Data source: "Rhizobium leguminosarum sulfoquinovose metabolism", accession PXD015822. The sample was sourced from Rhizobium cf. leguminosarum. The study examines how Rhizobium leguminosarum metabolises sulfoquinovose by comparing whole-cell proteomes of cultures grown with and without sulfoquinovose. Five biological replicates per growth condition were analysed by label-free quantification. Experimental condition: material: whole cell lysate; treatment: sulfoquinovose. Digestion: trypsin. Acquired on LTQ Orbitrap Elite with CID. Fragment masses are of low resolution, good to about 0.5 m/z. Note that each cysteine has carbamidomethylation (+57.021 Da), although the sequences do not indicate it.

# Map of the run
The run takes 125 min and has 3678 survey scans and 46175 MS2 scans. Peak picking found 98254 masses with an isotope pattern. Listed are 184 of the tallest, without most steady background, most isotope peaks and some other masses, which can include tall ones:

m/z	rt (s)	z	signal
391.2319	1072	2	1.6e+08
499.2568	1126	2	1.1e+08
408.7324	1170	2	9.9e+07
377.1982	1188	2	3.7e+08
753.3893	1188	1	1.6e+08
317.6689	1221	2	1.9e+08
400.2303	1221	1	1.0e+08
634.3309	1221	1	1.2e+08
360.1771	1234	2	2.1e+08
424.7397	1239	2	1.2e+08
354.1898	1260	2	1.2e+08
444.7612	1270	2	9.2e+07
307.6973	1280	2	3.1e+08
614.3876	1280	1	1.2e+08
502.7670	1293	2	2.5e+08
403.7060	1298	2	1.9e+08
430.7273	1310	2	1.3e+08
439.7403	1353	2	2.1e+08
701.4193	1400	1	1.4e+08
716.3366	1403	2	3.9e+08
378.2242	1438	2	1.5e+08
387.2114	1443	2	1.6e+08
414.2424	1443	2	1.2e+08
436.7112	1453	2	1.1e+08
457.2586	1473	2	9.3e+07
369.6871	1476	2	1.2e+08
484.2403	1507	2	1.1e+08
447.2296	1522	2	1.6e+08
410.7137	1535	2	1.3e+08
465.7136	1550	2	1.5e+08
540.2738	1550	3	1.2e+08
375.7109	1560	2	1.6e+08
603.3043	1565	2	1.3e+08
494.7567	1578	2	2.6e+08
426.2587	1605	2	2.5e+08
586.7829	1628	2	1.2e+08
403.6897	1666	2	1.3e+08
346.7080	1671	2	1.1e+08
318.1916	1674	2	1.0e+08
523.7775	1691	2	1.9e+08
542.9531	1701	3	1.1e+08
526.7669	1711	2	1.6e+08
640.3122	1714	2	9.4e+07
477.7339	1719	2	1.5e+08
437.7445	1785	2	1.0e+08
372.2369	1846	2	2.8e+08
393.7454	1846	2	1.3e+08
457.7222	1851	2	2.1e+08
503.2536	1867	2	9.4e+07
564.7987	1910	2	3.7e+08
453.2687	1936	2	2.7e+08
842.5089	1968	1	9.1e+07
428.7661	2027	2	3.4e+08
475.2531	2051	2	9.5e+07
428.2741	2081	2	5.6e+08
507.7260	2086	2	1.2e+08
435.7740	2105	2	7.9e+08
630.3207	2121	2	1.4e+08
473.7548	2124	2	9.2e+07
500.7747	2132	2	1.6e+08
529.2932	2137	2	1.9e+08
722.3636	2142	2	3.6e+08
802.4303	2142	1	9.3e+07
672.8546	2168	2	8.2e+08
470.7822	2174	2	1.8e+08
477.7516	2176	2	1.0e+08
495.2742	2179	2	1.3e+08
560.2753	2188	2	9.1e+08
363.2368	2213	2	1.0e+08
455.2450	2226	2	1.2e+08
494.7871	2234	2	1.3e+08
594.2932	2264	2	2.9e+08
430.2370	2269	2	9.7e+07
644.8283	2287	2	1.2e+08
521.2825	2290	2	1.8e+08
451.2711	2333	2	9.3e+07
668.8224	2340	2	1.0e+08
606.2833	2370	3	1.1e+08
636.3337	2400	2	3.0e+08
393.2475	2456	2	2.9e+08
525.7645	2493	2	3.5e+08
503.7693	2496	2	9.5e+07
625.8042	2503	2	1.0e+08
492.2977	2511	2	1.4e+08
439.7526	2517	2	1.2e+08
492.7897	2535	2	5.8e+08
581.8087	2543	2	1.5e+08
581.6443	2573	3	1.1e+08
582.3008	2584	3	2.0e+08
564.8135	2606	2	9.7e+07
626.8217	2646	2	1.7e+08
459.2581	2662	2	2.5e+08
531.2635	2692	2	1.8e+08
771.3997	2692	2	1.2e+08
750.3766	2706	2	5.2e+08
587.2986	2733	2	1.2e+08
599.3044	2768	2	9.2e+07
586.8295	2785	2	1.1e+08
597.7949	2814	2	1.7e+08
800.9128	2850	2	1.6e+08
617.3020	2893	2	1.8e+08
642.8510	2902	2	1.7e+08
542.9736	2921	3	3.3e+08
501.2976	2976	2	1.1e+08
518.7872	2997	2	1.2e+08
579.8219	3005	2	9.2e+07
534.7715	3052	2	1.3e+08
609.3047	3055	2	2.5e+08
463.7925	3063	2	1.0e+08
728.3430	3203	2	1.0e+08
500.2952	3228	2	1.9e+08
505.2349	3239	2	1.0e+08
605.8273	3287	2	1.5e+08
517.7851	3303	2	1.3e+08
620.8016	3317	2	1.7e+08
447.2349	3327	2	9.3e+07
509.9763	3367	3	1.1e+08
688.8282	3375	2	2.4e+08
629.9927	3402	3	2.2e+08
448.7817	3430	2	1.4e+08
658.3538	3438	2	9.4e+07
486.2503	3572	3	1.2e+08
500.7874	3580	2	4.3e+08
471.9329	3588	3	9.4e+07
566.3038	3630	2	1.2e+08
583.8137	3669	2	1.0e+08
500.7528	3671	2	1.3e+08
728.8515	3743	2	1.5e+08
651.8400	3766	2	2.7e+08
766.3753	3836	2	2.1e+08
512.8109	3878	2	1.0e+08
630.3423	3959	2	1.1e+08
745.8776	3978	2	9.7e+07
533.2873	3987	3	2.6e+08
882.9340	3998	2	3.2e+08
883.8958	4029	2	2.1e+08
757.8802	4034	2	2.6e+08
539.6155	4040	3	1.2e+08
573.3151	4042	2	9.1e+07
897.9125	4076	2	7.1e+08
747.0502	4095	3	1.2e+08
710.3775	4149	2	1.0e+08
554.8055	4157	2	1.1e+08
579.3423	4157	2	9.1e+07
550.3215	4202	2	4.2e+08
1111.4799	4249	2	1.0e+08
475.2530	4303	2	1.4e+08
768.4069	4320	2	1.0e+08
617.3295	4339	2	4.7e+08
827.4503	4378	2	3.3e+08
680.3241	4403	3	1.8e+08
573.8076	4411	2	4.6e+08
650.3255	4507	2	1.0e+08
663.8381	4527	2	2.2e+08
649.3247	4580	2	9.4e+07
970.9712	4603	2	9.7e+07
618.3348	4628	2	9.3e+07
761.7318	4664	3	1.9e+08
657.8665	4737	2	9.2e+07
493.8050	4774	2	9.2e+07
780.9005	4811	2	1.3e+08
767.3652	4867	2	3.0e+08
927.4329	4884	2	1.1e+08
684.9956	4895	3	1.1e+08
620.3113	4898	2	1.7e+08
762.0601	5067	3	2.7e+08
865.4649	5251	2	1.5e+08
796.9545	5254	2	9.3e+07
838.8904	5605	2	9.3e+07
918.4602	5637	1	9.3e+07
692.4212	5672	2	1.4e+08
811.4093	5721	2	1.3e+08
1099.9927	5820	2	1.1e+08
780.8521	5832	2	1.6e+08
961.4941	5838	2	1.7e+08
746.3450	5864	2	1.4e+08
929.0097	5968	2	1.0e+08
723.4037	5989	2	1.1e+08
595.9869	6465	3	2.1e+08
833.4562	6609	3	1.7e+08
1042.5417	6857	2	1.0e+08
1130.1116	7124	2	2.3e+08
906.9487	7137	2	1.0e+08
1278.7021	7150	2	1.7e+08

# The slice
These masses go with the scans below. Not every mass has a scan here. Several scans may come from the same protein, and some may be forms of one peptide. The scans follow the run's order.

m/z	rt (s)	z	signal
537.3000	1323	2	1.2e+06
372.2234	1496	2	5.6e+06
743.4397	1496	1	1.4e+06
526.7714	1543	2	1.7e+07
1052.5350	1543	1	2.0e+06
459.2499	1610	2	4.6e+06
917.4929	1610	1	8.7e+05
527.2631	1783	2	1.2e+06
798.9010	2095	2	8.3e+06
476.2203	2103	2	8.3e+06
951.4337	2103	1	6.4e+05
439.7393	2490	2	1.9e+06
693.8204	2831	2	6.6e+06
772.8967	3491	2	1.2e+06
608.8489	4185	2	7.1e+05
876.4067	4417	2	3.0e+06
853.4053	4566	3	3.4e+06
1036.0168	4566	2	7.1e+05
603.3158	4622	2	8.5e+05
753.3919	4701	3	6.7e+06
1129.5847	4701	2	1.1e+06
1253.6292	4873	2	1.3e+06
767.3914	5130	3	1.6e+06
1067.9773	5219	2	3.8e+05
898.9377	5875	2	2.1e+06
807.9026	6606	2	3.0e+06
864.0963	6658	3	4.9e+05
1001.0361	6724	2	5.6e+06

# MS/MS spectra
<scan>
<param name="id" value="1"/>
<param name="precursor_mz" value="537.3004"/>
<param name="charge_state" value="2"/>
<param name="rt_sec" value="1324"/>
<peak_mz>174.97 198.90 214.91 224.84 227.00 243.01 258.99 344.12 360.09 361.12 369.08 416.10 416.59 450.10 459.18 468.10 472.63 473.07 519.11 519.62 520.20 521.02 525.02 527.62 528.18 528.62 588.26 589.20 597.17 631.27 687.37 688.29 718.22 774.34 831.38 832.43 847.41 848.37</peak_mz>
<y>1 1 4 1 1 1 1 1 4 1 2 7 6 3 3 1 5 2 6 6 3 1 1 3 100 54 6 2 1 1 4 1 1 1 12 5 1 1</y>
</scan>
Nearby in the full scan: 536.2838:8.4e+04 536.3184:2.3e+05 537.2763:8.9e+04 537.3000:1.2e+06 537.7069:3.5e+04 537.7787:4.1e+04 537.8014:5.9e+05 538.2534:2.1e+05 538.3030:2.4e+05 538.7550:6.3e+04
Match: EIGSVEVGKR [very high]
Ion assignments:
a2 214.91
y3 360.09
y3+i 361.12
y8^2 416.10
y4 459.18
y9^2 472.63
prec-H2O^2 528.18
y5 588.26
y5+i 589.20
y6 687.37
y6+i 688.29
y8 831.38
y8+i 832.43

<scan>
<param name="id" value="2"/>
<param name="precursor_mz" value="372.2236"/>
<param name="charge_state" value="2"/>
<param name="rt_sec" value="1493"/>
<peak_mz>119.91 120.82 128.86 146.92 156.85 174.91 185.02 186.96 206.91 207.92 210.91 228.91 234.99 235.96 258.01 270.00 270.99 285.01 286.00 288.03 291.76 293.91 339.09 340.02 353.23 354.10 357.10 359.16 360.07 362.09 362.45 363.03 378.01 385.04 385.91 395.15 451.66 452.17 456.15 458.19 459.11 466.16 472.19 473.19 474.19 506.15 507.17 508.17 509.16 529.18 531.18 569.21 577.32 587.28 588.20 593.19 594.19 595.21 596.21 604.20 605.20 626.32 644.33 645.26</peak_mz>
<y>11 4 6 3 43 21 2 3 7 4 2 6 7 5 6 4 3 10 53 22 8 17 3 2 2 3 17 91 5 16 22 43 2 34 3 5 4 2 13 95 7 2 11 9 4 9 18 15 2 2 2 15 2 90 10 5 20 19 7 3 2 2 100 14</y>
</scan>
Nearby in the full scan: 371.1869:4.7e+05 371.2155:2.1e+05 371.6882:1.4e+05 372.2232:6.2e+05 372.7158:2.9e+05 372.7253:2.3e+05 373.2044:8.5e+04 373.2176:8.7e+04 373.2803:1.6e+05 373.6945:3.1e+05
Match: VGEVAIR [very high]
Ion assignments:
b2 156.85
y1 174.91
a3 258.01
b3 286.00
y2 288.03
a4 357.10
y3 359.16
y3+i 360.07
prec-H2O^2 363.03
b4 385.04
b4+i 385.91
b5 456.15
y4 458.19
y4+i 459.11
b6 569.21
y5 587.28
y5+i 588.20
y6-H2O 626.32
y6 644.33
y6+i 645.26

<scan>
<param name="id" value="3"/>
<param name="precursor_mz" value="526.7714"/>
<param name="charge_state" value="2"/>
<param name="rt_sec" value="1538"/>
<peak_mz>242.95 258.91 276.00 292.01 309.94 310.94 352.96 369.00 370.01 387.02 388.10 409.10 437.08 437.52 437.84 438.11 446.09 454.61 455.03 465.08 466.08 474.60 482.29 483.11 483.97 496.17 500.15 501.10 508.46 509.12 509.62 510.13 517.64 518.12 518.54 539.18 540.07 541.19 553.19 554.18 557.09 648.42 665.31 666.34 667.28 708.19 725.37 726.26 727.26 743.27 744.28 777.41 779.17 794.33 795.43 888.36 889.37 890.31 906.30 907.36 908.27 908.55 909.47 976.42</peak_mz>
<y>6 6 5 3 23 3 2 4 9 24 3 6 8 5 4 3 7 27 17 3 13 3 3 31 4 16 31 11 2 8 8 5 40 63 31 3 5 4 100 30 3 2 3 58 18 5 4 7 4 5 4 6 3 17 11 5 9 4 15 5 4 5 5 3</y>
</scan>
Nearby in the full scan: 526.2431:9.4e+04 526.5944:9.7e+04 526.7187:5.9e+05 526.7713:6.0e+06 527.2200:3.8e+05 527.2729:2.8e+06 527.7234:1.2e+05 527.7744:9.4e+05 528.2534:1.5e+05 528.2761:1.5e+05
Match: SGNQLGSVYK [very high]
Ion assignments:
b3 258.91
y2 309.94
b4-H2O 369.00
b4-NH3 370.01
b4 387.02
b4+i 388.10
y3 409.10
y8^2 454.61
y9^2 or b5-NH3 483.11
y4 496.17
b5 500.15
b5+i 501.10
prec-H2O^2 518.12
b6-H2O 539.18
b6-NH3 540.07
y5 553.19
y5+i 554.18
b6 557.09
y6 666.34
y6+i 667.28
b8-NH3 726.26
b8 743.27
y7-NH3 777.41
y7 794.33
y7+i 795.43
b9-H2O 888.36
b9-NH3 889.37
b9 906.30
b9+i 907.36

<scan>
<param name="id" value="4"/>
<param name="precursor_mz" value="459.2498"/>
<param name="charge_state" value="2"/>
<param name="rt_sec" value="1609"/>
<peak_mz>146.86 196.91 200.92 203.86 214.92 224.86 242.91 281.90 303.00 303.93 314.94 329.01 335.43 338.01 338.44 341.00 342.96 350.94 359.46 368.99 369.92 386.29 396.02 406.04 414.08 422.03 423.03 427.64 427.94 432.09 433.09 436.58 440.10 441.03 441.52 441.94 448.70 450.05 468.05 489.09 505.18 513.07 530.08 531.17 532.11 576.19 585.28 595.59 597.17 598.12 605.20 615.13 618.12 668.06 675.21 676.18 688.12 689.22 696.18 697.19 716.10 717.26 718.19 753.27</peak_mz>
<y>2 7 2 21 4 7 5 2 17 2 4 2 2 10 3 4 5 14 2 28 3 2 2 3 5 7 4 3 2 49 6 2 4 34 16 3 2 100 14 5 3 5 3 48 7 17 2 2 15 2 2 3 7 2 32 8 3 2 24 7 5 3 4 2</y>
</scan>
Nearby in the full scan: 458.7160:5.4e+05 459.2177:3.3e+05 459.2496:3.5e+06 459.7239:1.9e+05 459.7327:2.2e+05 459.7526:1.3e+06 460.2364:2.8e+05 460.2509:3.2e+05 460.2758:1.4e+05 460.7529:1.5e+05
Compared with scan 1, the neutral mass is about 156.10 Da lighter. Shifted by that mass: that scan's y3 to 203.86 (y2 here), y4 to 303.00 (y3 here), y5 to 432.09 (y4 here), y6 to 531.17 (y5 here), y8 to 675.21 (y7 here).
Match: EIGSVEVGK [very high]
Ion assignments:
y2 203.86
a2 214.92
b2 242.91
b3-H2O 281.90
y3 303.00
y7^2 338.01
b4-H2O 368.99
b4-H2O+i 369.92
y4-H2O 414.08
y4 432.09
y4+i 433.09
prec-H2O^2 450.05
b5-H2O 468.05
y5-H2O 513.07
y5 531.17
y5+i 532.11
b6-H2O 597.17
b6-H2O+i 598.12
b6 615.13
y6 618.12
y7 675.21
y7+i 676.18
b7-H2O 696.18
b7-H2O+i 697.19

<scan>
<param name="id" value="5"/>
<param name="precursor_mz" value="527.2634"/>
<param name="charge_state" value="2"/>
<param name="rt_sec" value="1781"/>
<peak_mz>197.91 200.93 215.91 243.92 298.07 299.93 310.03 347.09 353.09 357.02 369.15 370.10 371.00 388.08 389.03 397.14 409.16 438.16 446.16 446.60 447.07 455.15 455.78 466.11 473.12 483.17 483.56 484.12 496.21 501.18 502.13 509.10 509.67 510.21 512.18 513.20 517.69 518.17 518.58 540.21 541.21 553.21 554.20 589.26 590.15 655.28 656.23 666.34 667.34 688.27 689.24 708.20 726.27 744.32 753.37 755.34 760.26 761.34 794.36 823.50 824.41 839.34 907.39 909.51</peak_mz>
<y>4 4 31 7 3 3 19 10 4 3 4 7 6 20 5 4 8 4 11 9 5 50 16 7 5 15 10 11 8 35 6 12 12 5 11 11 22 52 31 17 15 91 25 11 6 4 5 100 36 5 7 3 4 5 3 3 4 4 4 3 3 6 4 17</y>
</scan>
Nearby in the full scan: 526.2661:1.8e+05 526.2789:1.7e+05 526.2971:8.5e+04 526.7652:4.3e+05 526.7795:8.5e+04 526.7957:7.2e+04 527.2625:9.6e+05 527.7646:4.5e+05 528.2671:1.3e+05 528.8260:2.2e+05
Compared with scan 3, the neutral mass is about 0.98 Da heavier. The peaks in common include that scan's y2, y3, y4, y5, y6 and y7.
Match: SGN[Deamidated]QLGSVYK [high]
Ion assignments:
y2 310.03
b4-H2O 370.10
b4 388.08
b4+i 389.03
y3 409.16
y8-H2O^2 446.16
y8^2 455.15
b5-H2O 483.17
y4 496.21
b5 501.18
b5+i 502.13
prec-H2O^2 518.17
b6-H2O 540.21
y5 553.21
y5+i 554.20
y6 666.34
y6+i 667.34
b8-H2O 726.27
b8 744.32
y7 794.36
b9 907.39
y8 909.51

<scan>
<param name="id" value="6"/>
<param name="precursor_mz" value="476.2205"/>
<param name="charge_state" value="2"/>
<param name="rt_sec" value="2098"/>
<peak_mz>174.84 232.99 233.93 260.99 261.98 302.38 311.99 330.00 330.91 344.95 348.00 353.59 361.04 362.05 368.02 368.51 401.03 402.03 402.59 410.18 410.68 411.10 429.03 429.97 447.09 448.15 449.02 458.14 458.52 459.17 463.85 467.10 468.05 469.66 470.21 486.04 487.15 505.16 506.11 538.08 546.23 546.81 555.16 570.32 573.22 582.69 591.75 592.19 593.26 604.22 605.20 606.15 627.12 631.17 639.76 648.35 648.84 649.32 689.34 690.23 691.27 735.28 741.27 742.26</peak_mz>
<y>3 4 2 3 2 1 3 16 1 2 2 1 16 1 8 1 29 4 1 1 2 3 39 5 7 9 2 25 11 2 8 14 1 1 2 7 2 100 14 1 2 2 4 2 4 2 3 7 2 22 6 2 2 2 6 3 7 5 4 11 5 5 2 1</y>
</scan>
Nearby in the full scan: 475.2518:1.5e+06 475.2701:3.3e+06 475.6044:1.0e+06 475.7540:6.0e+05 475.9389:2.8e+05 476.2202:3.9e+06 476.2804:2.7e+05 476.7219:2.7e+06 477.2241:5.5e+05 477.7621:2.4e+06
Match: ESMVGSWR [very high]
Ion assignments:
b3-H2O 330.00
b3 348.00
y2 361.04
y2+i 362.05
b4-H2O 429.03
b4-H2O+i 429.97
b4 447.09
y3 448.15
y3+i 449.02
prec-H2O^2 467.10
b5-H2O 486.04
y4 505.16
y4+i 506.11
b6-H2O 573.22
y5 604.22
y5+i 605.20
y6 735.28

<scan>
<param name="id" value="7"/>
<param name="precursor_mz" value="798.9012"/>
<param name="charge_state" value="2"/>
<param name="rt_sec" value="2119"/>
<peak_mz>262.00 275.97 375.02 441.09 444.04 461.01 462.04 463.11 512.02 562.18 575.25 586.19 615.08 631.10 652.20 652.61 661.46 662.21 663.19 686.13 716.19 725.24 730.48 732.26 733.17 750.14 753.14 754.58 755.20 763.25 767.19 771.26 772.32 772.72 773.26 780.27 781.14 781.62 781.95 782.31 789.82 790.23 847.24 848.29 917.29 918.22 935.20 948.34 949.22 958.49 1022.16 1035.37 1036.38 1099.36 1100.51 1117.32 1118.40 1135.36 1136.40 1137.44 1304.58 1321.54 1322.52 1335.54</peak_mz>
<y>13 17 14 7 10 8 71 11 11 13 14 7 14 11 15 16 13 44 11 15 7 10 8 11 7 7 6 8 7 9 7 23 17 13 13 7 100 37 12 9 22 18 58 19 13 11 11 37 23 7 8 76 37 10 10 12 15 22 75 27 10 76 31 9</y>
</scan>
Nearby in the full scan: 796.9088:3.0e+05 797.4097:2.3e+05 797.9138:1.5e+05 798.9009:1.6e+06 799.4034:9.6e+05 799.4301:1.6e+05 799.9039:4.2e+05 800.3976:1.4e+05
Match: FQGQTSTGQSISLSR [very high]
Ion assignments:
y2 262.00
b2 275.97
y3 375.02
b4-NH3 444.04
b4 461.01
y4 462.04
y4+i 463.11
b5 562.18
y5 575.25
b6-H2O 631.10
y13^2 661.46
y6 662.21
y6+i 663.19
y14-H2O^2 716.19
y14^2 725.24
b7-H2O 732.26
b7 750.14
prec-H2O^2 789.82
y8 847.24
y8+i 848.29
b9-H2O 917.29
b9 935.20
y9 948.34
y9+i 949.22
b10 1022.16
y10 1035.37
y10+i 1036.38
b11-H2O 1117.32
b11-NH3 or y11-H2O 1118.40
b11 1135.36
y11 1136.40
y11+i 1137.44
y13 1321.54
y13+i 1322.52
b13 1335.54

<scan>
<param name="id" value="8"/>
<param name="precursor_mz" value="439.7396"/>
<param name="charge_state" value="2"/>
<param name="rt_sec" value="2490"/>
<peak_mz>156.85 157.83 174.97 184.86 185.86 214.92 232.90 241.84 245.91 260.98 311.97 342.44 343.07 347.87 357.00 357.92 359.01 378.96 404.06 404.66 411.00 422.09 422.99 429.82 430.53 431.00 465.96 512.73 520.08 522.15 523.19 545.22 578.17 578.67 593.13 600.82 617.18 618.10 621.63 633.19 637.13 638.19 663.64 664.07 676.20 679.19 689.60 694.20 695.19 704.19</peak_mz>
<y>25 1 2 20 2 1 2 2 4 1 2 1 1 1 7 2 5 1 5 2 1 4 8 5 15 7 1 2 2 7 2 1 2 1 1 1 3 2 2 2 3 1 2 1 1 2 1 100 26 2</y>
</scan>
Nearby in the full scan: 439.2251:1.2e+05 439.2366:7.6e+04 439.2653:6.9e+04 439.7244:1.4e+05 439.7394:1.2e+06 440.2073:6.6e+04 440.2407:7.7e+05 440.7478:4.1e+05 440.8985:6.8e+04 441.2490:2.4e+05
Match: AIGDYLAR [very high]
Ion assignments:
y1-H2O or a2 156.85
y1 174.97
b2 184.86
b3 241.84
y2 245.91
b4 357.00
b4+i 357.92
y3 359.01
y7^2 404.06
prec-H2O^2 430.53
b5 520.08
y4 522.15
y4+i 523.19
y5 637.13
y5+i 638.19
y6 694.20
y6+i 695.19

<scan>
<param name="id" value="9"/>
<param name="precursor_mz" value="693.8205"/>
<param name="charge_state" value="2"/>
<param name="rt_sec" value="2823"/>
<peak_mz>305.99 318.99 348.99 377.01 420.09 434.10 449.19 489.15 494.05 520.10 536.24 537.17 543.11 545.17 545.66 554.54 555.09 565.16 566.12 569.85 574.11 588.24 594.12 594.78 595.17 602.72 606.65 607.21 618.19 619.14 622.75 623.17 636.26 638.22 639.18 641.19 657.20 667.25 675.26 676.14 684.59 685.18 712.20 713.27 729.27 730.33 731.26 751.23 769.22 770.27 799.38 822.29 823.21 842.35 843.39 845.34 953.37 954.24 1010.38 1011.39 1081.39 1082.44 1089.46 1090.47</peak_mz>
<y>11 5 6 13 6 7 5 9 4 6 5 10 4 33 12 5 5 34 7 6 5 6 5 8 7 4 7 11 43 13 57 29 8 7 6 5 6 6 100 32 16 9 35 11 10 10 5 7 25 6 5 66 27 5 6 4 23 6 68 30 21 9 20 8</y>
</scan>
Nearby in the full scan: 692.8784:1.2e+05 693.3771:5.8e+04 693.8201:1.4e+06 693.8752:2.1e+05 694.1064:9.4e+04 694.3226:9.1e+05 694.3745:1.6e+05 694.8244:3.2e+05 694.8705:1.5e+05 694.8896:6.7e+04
Match: AAYAGMFGPTTGDK [very high]
Ion assignments:
b3 305.99
y3 318.99
b4 377.01
y4 420.09
b5 434.10
a6 537.17
b6 565.16
b6+i 566.12
y6 618.19
y6+i 619.14
y12^2 622.75
y7-H2O 657.20
y7 675.26
y7+i 676.14
prec-H2O^2 684.59
b7 712.20
b7+i 713.27
b8-H2O 751.23
b8 769.22
b8+i 770.27
y8 822.29
y8+i 823.21
y9 953.37
y9+i 954.24
y10 1010.38
y10+i 1011.39
y11 1081.39
y11+i 1082.44

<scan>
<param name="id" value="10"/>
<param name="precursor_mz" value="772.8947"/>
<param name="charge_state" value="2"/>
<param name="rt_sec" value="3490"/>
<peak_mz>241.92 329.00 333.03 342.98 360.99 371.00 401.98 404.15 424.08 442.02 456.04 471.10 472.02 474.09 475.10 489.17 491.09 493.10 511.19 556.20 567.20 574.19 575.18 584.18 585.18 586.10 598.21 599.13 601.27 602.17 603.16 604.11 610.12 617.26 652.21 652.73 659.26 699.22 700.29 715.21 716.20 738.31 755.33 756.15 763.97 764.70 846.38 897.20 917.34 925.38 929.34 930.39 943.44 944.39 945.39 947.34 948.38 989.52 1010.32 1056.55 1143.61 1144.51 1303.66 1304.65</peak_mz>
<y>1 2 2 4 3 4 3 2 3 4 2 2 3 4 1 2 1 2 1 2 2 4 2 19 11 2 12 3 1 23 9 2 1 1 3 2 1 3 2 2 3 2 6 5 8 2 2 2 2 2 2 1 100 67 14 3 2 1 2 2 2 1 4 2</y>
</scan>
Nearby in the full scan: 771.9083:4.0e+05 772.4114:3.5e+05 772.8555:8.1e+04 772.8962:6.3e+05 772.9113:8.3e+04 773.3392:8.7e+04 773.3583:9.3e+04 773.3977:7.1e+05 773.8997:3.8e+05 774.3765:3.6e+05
Match: LQCSIPFTPATGPR [very high]
Ion assignments:
b3 401.98
b4-H2O 471.10
b4-NH3 472.02
a5 574.19
b5-H2O 584.18
y6 598.21
y6+i 599.13
b5 602.17
b5+i 603.16
y12^2 652.21
y13^2 716.20
prec-H2O^2 763.97
y9 943.44
y9+i 944.39
b8 947.34
b8+i 948.38
y10 1056.55
y11 1143.61
y11+i 1144.51
y12 1303.66
y12+i 1304.65

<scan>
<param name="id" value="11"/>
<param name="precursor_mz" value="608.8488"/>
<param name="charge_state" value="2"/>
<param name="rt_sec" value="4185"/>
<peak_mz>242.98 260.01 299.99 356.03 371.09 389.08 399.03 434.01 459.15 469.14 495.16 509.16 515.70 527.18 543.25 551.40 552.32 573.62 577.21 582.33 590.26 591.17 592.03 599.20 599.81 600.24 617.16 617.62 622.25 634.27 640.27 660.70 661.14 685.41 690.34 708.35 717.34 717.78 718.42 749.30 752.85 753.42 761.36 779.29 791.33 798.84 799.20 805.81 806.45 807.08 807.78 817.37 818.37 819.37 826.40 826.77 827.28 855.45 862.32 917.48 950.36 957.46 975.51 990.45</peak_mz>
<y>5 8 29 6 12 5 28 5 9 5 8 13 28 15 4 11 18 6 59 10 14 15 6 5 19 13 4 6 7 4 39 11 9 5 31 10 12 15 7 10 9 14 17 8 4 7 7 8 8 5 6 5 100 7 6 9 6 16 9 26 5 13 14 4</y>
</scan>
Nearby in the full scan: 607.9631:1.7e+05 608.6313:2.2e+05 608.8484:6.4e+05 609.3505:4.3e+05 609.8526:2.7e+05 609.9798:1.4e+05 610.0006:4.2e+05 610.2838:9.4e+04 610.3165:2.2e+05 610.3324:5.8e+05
Match: GELVGALPGYLK [very high]
Ion assignments:
y2-NH3 242.98
y2 260.01
b3 299.99
a4 371.09
b4 399.03
y9^2 459.15
b6-H2O 509.16
y10^2 515.70
b6 527.18
y5 577.21
prec-H2O^2 599.81
b7-H2O 622.25
b7 640.27
y6 690.34
y7 761.36
y8 818.37
y8+i 819.37
y9 917.48
b10 957.46

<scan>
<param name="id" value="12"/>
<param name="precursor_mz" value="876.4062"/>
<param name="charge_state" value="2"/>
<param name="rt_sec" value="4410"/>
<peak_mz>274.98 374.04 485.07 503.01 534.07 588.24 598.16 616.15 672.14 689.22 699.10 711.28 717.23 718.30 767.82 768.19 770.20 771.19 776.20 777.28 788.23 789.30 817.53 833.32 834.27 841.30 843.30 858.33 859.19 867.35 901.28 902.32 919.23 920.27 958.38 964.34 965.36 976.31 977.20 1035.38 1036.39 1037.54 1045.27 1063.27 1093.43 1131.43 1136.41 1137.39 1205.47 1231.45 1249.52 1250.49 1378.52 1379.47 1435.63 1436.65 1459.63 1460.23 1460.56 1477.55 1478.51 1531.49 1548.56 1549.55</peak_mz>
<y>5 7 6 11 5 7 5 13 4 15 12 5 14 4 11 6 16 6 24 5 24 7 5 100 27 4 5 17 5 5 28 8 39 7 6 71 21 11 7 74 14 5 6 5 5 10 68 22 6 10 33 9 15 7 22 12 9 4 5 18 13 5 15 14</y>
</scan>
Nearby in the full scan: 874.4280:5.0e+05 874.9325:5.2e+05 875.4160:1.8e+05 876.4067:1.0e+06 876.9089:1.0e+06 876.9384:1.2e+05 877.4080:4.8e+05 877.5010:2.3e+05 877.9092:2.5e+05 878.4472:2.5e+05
Match: GCVGELTAMGSWEVAGK [very high]
Ion assignments:
y3 274.98
b5-H2O 485.07
b5 503.01
a6 588.24
b6-H2O 598.16
b6 616.15
y6-NH3 672.14
y6 689.22
b7-H2O 699.10
b7 717.23
y15^2 767.82
b8-H2O 770.20
b8-H2O+i 771.19
y7 776.20
y7+i 777.28
b8 788.23
b8+i 789.30
y8 833.32
y8+i 834.27
prec-H2O^2 867.35
b9-H2O 901.28
b9-H2O+i 902.32
b9 919.23
b9+i 920.27
b10-H2O 958.38
y9 964.34
y9+i 965.36
b10 976.31
b10+i 977.20
y10 1035.38
y10+i 1036.39
b11-H2O 1045.27
b11 1063.27
y11 1136.41
y11+i 1137.39
b12-H2O 1231.45
y12 1249.52
y12+i 1250.49
y13 1378.52
y13+i 1379.47
y14 1435.63
y14+i 1436.65
b14-H2O 1459.63
b14 1477.55
b14+i 1478.51
b15 1548.56
b15+i 1549.55

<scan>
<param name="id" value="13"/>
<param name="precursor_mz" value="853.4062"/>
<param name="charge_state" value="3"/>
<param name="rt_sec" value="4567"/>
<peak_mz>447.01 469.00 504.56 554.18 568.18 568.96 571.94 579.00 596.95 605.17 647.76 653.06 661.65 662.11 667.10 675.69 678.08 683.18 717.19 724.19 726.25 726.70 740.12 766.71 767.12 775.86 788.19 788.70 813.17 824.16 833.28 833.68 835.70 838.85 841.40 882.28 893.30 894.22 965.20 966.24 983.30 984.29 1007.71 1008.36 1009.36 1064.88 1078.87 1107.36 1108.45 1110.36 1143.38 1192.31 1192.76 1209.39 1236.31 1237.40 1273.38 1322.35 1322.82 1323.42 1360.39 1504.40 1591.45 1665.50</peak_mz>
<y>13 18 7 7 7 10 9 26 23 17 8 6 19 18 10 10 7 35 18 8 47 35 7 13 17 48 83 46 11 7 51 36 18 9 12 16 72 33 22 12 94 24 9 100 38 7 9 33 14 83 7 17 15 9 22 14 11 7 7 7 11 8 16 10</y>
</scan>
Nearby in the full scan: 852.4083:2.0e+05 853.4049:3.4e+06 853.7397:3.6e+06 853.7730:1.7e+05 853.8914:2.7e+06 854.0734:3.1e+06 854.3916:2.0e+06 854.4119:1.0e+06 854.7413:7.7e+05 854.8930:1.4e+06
Match: ASMIHNDLTPEIEVDPETYEVR [very high]
Ion assignments:
y7^2 447.01
y8^2 504.56
y9^2 554.18
b11^2 605.17
b12^2 661.65
y5 667.10
y11^2 675.69
b13-H2O^2 717.19
b13^2 726.25
y12^2 740.12
b14-H2O^2 766.71
b14^2 775.86
y13^2 788.19
b15^2 833.28
y14^2 838.85
b8 882.28
y7 893.30
y7+i 894.22
b9 983.30
b9+i 984.29
y8 1008.36
y8+i 1009.36
y18^2 or b19^2 1078.87
y9 1107.36
y9+i 1108.45
b20^2 1143.38
b21^2 1192.76
b11 1209.39
y10 1236.31
y10+i 1237.40
b15 1665.50

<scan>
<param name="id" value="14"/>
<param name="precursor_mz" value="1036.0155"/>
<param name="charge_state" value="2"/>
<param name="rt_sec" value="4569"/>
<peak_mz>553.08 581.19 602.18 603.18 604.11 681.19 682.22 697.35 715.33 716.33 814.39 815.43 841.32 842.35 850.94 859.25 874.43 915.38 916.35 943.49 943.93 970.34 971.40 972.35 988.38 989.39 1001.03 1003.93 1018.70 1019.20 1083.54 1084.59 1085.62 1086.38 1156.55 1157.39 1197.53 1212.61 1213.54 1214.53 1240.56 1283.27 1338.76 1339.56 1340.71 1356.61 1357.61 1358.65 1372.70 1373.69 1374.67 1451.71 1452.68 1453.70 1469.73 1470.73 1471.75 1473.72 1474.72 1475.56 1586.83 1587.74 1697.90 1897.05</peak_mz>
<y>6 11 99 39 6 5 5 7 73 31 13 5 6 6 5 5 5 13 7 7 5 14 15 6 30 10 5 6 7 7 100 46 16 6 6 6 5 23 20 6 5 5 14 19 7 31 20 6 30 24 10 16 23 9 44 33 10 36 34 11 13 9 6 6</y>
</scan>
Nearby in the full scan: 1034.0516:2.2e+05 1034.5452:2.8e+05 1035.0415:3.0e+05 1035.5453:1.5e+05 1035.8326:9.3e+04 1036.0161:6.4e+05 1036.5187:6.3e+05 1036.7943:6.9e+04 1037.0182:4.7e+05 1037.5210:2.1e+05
Match: ANGELLTCEPATVLPMAQR [very high]
Ion assignments:
b6-NH3 581.19
y5 602.18
y5+i 603.18
b7-H2O 681.19
b7-NH3 682.22
y6-H2O 697.35
y6 715.33
y6+i 716.33
y7 814.39
y7+i 815.43
b8-H2O 841.32
y15^2 850.94
b8 859.25
y8 915.38
y8+i 916.35
y17^2 943.49
b9-H2O 970.34
b9-NH3 971.40
b9-NH3+i 972.35
b9 988.38
b9+i 989.39
y10 1083.54
y10+i 1084.59
b11 1156.55
y11 1212.61
y11+i 1213.54
b12-NH3 1240.56
b13-NH3 1339.56
b13-NH3+i 1340.71
b13 1356.61
b13+i 1357.61
y12 1372.70
y12+i 1373.69
b14-H2O 1451.71
b14-NH3 1452.68
b14-NH3+i 1453.70
b14 1469.73
b14+i 1470.73
y13 1473.72
y13+i 1474.72
y14 1586.83
y14+i 1587.74
b16 1697.90
b18 1897.05

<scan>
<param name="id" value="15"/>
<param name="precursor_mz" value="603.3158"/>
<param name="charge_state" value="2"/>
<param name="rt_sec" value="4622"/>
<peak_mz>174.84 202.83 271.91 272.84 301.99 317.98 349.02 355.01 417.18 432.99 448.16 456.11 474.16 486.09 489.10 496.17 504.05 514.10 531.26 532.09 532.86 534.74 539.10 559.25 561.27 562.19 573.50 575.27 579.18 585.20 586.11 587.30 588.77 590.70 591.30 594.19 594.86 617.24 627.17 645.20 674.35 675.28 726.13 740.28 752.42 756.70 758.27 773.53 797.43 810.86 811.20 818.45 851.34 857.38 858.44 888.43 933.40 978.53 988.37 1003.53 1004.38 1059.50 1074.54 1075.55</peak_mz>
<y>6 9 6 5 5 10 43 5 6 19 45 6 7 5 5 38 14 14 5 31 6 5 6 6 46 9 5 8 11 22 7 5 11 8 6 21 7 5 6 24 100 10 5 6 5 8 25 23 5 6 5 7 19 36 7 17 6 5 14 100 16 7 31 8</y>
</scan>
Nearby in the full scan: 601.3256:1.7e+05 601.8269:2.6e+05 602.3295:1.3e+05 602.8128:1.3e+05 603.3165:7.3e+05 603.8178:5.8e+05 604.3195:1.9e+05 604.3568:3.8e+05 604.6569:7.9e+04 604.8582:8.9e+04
Match: MADDVLLVMAK [very high]
Ion assignments:
b3 317.98
y3 349.02
b4 432.99
y4 448.16
b5-H2O 514.10
b5 532.09
y5 561.27
y5+i 562.19
prec-H2O^2 594.19
a6 617.24
b6-H2O 627.17
b6 645.20
y6 674.35
y6+i 675.28
b7-H2O 740.28
b7 758.27
y7 773.53
b8 857.38
b8+i 858.44
y8 888.43
b9 988.37
y9 1003.53
y9+i 1004.38
b10 1059.50
y10 1074.54
y10+i 1075.55

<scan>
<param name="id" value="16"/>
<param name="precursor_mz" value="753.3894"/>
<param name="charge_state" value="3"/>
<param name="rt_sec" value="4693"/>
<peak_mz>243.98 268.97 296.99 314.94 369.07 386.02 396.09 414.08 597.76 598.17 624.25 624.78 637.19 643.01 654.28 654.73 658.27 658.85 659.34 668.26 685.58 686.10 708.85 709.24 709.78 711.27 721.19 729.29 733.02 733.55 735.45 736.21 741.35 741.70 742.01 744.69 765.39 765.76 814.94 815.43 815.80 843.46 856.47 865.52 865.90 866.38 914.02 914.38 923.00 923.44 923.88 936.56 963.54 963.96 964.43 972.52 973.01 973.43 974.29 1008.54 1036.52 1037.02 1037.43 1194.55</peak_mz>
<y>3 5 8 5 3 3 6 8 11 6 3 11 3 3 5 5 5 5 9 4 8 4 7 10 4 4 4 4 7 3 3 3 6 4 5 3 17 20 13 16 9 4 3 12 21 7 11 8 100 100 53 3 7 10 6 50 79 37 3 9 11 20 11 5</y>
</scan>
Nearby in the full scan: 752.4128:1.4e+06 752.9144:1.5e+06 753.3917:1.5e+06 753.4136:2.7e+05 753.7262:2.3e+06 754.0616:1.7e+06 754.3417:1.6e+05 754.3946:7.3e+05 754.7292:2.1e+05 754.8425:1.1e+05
Match: ADGAVDTVITNAVIVDHSGIYK [high]
Ion assignments:
b3 243.98
b4-H2O 296.99
b5-H2O 396.09
b5 414.08
y12^2 658.27
y13^2 709.24
b8 729.29
y14^2 765.76
y15^2 815.43
y16^2 865.90
y17-H2O^2 914.02
y17^2 923.44
y18-H2O^2 or y18-NH3^2 963.96
y18^2 973.01
y19^2 1008.54
y20^2 1037.02

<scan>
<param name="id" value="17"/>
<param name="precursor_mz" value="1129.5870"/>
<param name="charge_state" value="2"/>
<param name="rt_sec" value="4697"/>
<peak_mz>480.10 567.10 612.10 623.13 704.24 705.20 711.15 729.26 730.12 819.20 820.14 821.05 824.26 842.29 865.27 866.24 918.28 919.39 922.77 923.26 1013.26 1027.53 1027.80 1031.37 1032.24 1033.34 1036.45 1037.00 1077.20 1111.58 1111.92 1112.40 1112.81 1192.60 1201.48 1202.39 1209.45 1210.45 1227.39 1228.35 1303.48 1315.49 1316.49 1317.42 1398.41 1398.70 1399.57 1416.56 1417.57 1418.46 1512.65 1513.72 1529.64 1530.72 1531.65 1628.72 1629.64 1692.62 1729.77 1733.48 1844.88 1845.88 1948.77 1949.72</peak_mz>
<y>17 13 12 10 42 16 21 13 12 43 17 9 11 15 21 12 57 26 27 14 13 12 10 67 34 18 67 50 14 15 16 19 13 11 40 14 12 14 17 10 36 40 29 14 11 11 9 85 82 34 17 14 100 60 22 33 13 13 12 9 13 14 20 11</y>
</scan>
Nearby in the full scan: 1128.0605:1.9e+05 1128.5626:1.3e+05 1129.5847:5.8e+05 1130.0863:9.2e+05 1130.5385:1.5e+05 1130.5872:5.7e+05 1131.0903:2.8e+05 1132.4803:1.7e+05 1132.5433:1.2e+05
Match: ADGAVDTVITNAVIVDHSGIYK [very high]
Ion assignments:
y4 480.10
y5 567.10
b7-H2O 612.10
y6 704.24
y6+i 705.20
b8-H2O 711.15
b8 729.26
y7 819.20
y7+i 820.14
b9-H2O 824.26
b9 842.29
y16^2 865.27
y8 918.28
y8+i 919.39
y17^2 922.77
y20-H2O^2 1027.53
y9 1031.37
y9+i 1032.24
y20^2 1036.45
y10-H2O 1112.40
y11 1201.48
y11+i 1202.39
b13-H2O 1209.45
b13-NH3 1210.45
b13 1227.39
b13+i 1228.35
y12 1315.49
y12+i 1316.49
y13 1416.56
y13+i 1417.57
y14-NH3 1512.65
y14-NH3+i 1513.72
y14 1529.64
y14+i 1530.72
y15 1628.72
y15+i 1629.64
y16 1729.77
y17 1844.88
y17+i 1845.88
b20 1948.77
b20+i 1949.72

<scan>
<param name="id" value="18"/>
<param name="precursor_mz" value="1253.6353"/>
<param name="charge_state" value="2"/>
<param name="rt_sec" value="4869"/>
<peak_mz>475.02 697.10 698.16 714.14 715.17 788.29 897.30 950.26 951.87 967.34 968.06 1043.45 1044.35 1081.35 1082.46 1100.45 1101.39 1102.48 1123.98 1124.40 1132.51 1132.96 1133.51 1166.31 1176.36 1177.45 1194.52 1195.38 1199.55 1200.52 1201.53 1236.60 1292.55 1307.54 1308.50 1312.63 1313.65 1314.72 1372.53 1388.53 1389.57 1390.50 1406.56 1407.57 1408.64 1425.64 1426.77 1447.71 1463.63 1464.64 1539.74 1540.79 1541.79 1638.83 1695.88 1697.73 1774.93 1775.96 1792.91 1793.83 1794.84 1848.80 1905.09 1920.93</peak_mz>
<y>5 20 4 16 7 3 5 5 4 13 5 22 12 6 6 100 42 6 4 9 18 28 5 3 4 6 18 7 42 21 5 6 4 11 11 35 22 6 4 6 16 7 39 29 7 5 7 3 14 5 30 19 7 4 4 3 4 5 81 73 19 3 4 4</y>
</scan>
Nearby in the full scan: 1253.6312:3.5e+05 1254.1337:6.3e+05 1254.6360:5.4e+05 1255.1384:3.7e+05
Match: AGNPDMQPGVNIIVGPGTEAIAAEGK [very high]
Ion assignments:
y5 475.02
b7-NH3 697.10
b7-NH3+i 698.16
b7 714.14
b7+i 715.17
y8 788.29
b10-NH3 950.26
b10 967.34
y11 1043.45
y11+i 1044.35
b11 1081.35
y12-H2O 1082.46
y12 1100.45
y12+i 1101.39
y23^2 1132.96
b12-H2O 1176.36
b12-NH3 1177.45
b12 1194.52
b12+i 1195.38
y13 1199.55
y13+i 1200.52
b13 1307.54
b13+i 1308.50
y14 1312.63
y14+i 1313.65
b14-H2O 1388.53
b14-NH3 1389.57
b14-NH3+i 1390.50
b14 1406.56
b14+i 1407.57
y15 1425.64
b15 1463.63
b15+i 1464.64
y16 1539.74
y16+i 1540.79
y17 1638.83
y18 1695.88
y19-H2O 1774.93
y19-NH3 1775.96
y19 1792.91
y19+i 1793.83
y20 1920.93

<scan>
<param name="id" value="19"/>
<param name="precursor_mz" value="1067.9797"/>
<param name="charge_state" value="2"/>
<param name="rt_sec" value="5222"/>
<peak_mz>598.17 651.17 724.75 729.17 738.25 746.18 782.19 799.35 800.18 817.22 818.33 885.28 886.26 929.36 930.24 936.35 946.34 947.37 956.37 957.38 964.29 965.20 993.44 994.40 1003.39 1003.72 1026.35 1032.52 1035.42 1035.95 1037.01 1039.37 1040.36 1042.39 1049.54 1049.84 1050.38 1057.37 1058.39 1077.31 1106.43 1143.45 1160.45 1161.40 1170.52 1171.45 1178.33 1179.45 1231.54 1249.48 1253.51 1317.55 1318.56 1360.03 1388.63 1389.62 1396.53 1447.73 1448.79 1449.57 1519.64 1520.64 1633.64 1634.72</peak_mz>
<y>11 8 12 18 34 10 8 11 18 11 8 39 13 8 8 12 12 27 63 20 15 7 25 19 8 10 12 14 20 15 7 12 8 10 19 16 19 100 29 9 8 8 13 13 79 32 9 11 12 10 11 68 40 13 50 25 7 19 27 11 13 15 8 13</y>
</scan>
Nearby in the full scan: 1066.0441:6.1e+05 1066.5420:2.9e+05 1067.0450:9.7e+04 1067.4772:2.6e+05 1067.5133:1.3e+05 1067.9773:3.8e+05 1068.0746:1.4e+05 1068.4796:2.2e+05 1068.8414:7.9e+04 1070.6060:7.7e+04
Match: not identified

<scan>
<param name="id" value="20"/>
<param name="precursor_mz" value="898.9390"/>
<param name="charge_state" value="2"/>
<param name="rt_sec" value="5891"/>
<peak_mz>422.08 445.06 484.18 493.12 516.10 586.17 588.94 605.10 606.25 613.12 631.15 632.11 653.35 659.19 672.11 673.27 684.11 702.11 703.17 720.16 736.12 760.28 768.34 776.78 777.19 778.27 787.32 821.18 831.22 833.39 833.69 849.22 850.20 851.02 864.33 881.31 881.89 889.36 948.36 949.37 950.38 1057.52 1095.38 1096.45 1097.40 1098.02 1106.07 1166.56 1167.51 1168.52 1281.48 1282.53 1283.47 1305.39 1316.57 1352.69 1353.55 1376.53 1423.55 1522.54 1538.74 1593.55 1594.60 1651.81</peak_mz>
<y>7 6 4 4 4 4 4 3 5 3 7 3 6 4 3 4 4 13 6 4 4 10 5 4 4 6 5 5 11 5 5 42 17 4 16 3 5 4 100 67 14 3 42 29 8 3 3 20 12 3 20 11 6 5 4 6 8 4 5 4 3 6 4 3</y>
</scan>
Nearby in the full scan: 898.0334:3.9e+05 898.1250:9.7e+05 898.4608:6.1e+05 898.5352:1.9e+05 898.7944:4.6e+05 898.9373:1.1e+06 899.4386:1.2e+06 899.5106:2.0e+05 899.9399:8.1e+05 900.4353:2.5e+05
Match: MIEAADAFPMNLAFAGK [very high]
Ion assignments:
y4 422.08
b4 445.06
y5 493.12
b5 516.10
y6 606.25
b6-H2O 613.12
b6 631.15
b6+i 632.11
b7-H2O 684.11
b7 702.11
y7 720.16
y15^2 776.78
b8-H2O 831.22
b8 849.22
b8+i 850.20
y9 948.36
y9+i 949.37
y10 1095.38
y10+i 1096.45
y11 1166.56
y11+i 1167.51
y12 1281.48
y12+i 1282.53
y14 1423.55
b14 1522.54
b15 1593.55
b15+i 1594.60

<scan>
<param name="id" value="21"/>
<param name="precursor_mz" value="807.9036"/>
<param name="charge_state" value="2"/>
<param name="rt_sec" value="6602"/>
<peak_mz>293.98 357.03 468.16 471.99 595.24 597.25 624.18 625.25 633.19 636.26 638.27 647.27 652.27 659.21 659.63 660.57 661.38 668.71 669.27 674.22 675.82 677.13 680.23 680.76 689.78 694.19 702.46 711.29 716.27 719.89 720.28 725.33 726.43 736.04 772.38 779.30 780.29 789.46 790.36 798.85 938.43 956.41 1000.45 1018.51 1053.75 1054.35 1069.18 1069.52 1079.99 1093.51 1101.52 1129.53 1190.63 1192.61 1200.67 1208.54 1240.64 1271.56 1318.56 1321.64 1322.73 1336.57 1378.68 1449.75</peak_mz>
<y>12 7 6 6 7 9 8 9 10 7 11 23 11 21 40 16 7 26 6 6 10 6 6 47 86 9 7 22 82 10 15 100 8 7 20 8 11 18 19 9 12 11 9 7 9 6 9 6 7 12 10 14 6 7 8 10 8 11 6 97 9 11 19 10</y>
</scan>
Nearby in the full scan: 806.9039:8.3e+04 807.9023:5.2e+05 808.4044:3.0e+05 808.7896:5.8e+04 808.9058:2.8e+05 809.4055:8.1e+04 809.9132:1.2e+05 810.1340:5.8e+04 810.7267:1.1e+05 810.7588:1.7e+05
Match: ETIAAEDILHDIGAF [very high]
Ion assignments:
y3 293.98
b5-H2O 468.16
b6-H2O 597.25
y12^2 636.26
y6 659.21
b13-H2O^2 680.76
b13^2 689.78
b14^2 725.33
y7 772.38
prec-H2O^2 798.85
b9-H2O 938.43
b9 956.41
y9 1000.45
b10 1093.51
y10 1129.53
b11-H2O 1190.63
y11 1200.67
b11 1208.54
y12 1271.56
b12 1321.64
b12+i 1322.73
b13 1378.68
b14 1449.75

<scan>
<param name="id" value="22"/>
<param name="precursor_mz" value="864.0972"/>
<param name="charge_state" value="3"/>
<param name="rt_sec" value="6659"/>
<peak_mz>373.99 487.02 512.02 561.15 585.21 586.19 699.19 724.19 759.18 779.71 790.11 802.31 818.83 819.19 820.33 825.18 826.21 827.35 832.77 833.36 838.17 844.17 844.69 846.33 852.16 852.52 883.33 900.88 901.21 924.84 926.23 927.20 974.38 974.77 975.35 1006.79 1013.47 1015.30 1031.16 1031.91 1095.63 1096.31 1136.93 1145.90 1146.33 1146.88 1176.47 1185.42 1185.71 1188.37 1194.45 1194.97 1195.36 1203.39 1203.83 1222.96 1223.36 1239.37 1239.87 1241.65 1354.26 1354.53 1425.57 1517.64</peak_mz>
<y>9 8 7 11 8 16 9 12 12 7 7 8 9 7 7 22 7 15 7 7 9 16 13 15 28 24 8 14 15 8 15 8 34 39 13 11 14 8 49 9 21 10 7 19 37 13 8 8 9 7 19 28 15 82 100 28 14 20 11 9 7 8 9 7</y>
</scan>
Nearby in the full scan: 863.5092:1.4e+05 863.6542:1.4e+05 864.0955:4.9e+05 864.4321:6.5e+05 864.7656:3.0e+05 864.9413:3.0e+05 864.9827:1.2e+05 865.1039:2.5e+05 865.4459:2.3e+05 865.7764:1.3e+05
Match: LADTELFIEIEKDFTTYGEEVK [very high]
Ion assignments:
y4-NH3 487.02
b5-H2O 512.02
y5 561.15
y6 724.19
b13^2 759.18
y13^2 779.71
b7 790.11
y7 825.18
y7+i 826.21
b14^2 833.36
y14^2 844.17
b15^2 883.33
y15^2 901.21
b16-H2O^2 924.84
y8 926.23
y8+i 927.20
y16^2 974.77
b17^2 1015.30
y17^2 1031.16
y18^2 1095.63
y19-H2O^2 1136.93
y19^2 1146.33
y10 1188.37
y20-H2O^2 1194.45
y20^2 1203.83
b21^2 1222.96
y21^2 1239.37
b13 1517.64

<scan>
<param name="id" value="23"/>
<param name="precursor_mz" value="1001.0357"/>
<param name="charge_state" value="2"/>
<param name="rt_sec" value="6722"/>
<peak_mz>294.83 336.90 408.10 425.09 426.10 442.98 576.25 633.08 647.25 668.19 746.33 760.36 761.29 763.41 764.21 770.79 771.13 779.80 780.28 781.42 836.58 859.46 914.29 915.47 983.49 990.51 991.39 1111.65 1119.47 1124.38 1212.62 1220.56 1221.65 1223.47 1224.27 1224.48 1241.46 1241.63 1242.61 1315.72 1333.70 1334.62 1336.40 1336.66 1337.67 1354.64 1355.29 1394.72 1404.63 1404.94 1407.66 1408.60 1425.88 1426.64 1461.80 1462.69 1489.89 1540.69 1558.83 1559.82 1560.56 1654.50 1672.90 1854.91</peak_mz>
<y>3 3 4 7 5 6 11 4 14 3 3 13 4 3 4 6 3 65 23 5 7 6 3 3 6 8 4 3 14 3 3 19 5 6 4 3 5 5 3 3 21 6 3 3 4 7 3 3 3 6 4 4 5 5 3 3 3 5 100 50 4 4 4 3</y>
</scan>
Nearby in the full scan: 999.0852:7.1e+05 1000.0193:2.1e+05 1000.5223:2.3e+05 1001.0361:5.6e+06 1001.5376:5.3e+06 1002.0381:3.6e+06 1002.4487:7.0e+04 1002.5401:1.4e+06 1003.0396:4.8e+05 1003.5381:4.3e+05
Match: GNASLPGALTEMVLAGATSLK [very high]
Ion assignments:
b5-H2O 425.09
y6 576.25
y7 647.25
b8 668.19
y8 760.36
y8+i 761.29
b9-H2O 763.41
b9-NH3 764.21
y16^2 779.80
y17^2 836.58
y9 859.46
y19^2 915.47
a11 983.49
y10 990.51
y10+i 991.39
y11 1119.47
y12 1220.56
y12+i 1221.65
b13-H2O 1223.47
b13 1241.63
b13+i 1242.61
y13-H2O 1315.72
y13 1333.70
y13+i 1334.62
b14-H2O 1336.66
b14-NH3 1337.67
b14 1354.64
y14 1404.63
b15-H2O 1407.66
y15 1461.80
y15+i 1462.69
y16-H2O 1540.69
y16 1558.83
y16+i 1559.82
b20 1854.91

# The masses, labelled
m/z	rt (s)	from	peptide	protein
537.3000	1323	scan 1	EIGSVEVGKR	ureC
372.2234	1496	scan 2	VGEVAIR	ureC
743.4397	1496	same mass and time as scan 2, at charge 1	VGEVAIR	ureC
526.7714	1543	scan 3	SGNQLGSVYK	omp
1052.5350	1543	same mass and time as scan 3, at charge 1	SGNQLGSVYK	omp
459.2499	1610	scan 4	EIGSVEVGK	ureC
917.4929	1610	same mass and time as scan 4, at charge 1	EIGSVEVGK	ureC
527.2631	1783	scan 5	SGN[Deamidated]QLGSVYK	omp
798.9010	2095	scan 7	FQGQTSTGQSISLSR	omp
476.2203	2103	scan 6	ESMVGSWR	omp
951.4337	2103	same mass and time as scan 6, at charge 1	ESMVGSWR	omp
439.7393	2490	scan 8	AIGDYLAR	GNAT family N-acetyltransferase (A0A7Y2R3X9)
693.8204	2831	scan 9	AAYAGMFGPTTGDK	ureC
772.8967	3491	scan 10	LQCSIPFTPATGPR	GNAT family N-acetyltransferase (A0A7Y2R3X9)
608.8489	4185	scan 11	GELVGALPGYLK	GNAT family N-acetyltransferase (A0A7Y2R3X9)
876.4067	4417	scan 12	GCVGELTAMGSWEVAGK	omp
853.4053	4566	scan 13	ASMIHNDLTPEIEVDPETYEVR	ureC
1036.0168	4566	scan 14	ANGELLTCEPATVLPMAQR	ureC
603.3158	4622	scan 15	MADDVLLVMAK	GNAT family N-acetyltransferase (A0A7Y2R3X9)
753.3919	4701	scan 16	ADGAVDTVITNAVIVDHSGIYK	a variant or close relative of ureC
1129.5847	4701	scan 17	ADGAVDTVITNAVIVDHSGIYK	a variant or close relative of ureC
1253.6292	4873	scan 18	AGNPDMQPGVNIIVGPGTEAIAAEGK	ureC
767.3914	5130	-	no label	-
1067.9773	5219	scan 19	no label	-
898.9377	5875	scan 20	MIEAADAFPMNLAFAGK	ureC
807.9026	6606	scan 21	ETIAAEDILHDIGAF	ureC
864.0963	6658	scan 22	LADTELFIEIEKDFTTYGEEVK	ureC
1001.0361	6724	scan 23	GNASLPGALTEMVLAGATSLK	ureC

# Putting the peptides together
- Scans 1, 2, 4, 9, 13, 14, 16, 17, 18, 20, 21, 22 and 23: 12 peptides of Urease subunit alpha (ureC, B5ZMP0, Rhizobium leguminosarum) or of its close relatives.
- Scans 3, 5, 6, 7 and 12: 4 peptides of Outer membrane lipoprotein omp19 (omp, A0A2K9Z919, Rhizobium leguminosarum). These scans cover residues 87-94, 118-134, 142-151 and 157-171 of its 171 residues.
- Scans 8, 10, 11 and 15: 4 peptides of GNAT family N-acetyltransferase (HLI17_11400, A0A7Y2R3X9, Rhizobium laguerreae). These scans cover residues 72-83, 111-124, 266-276 and 362-369 of its 396 residues.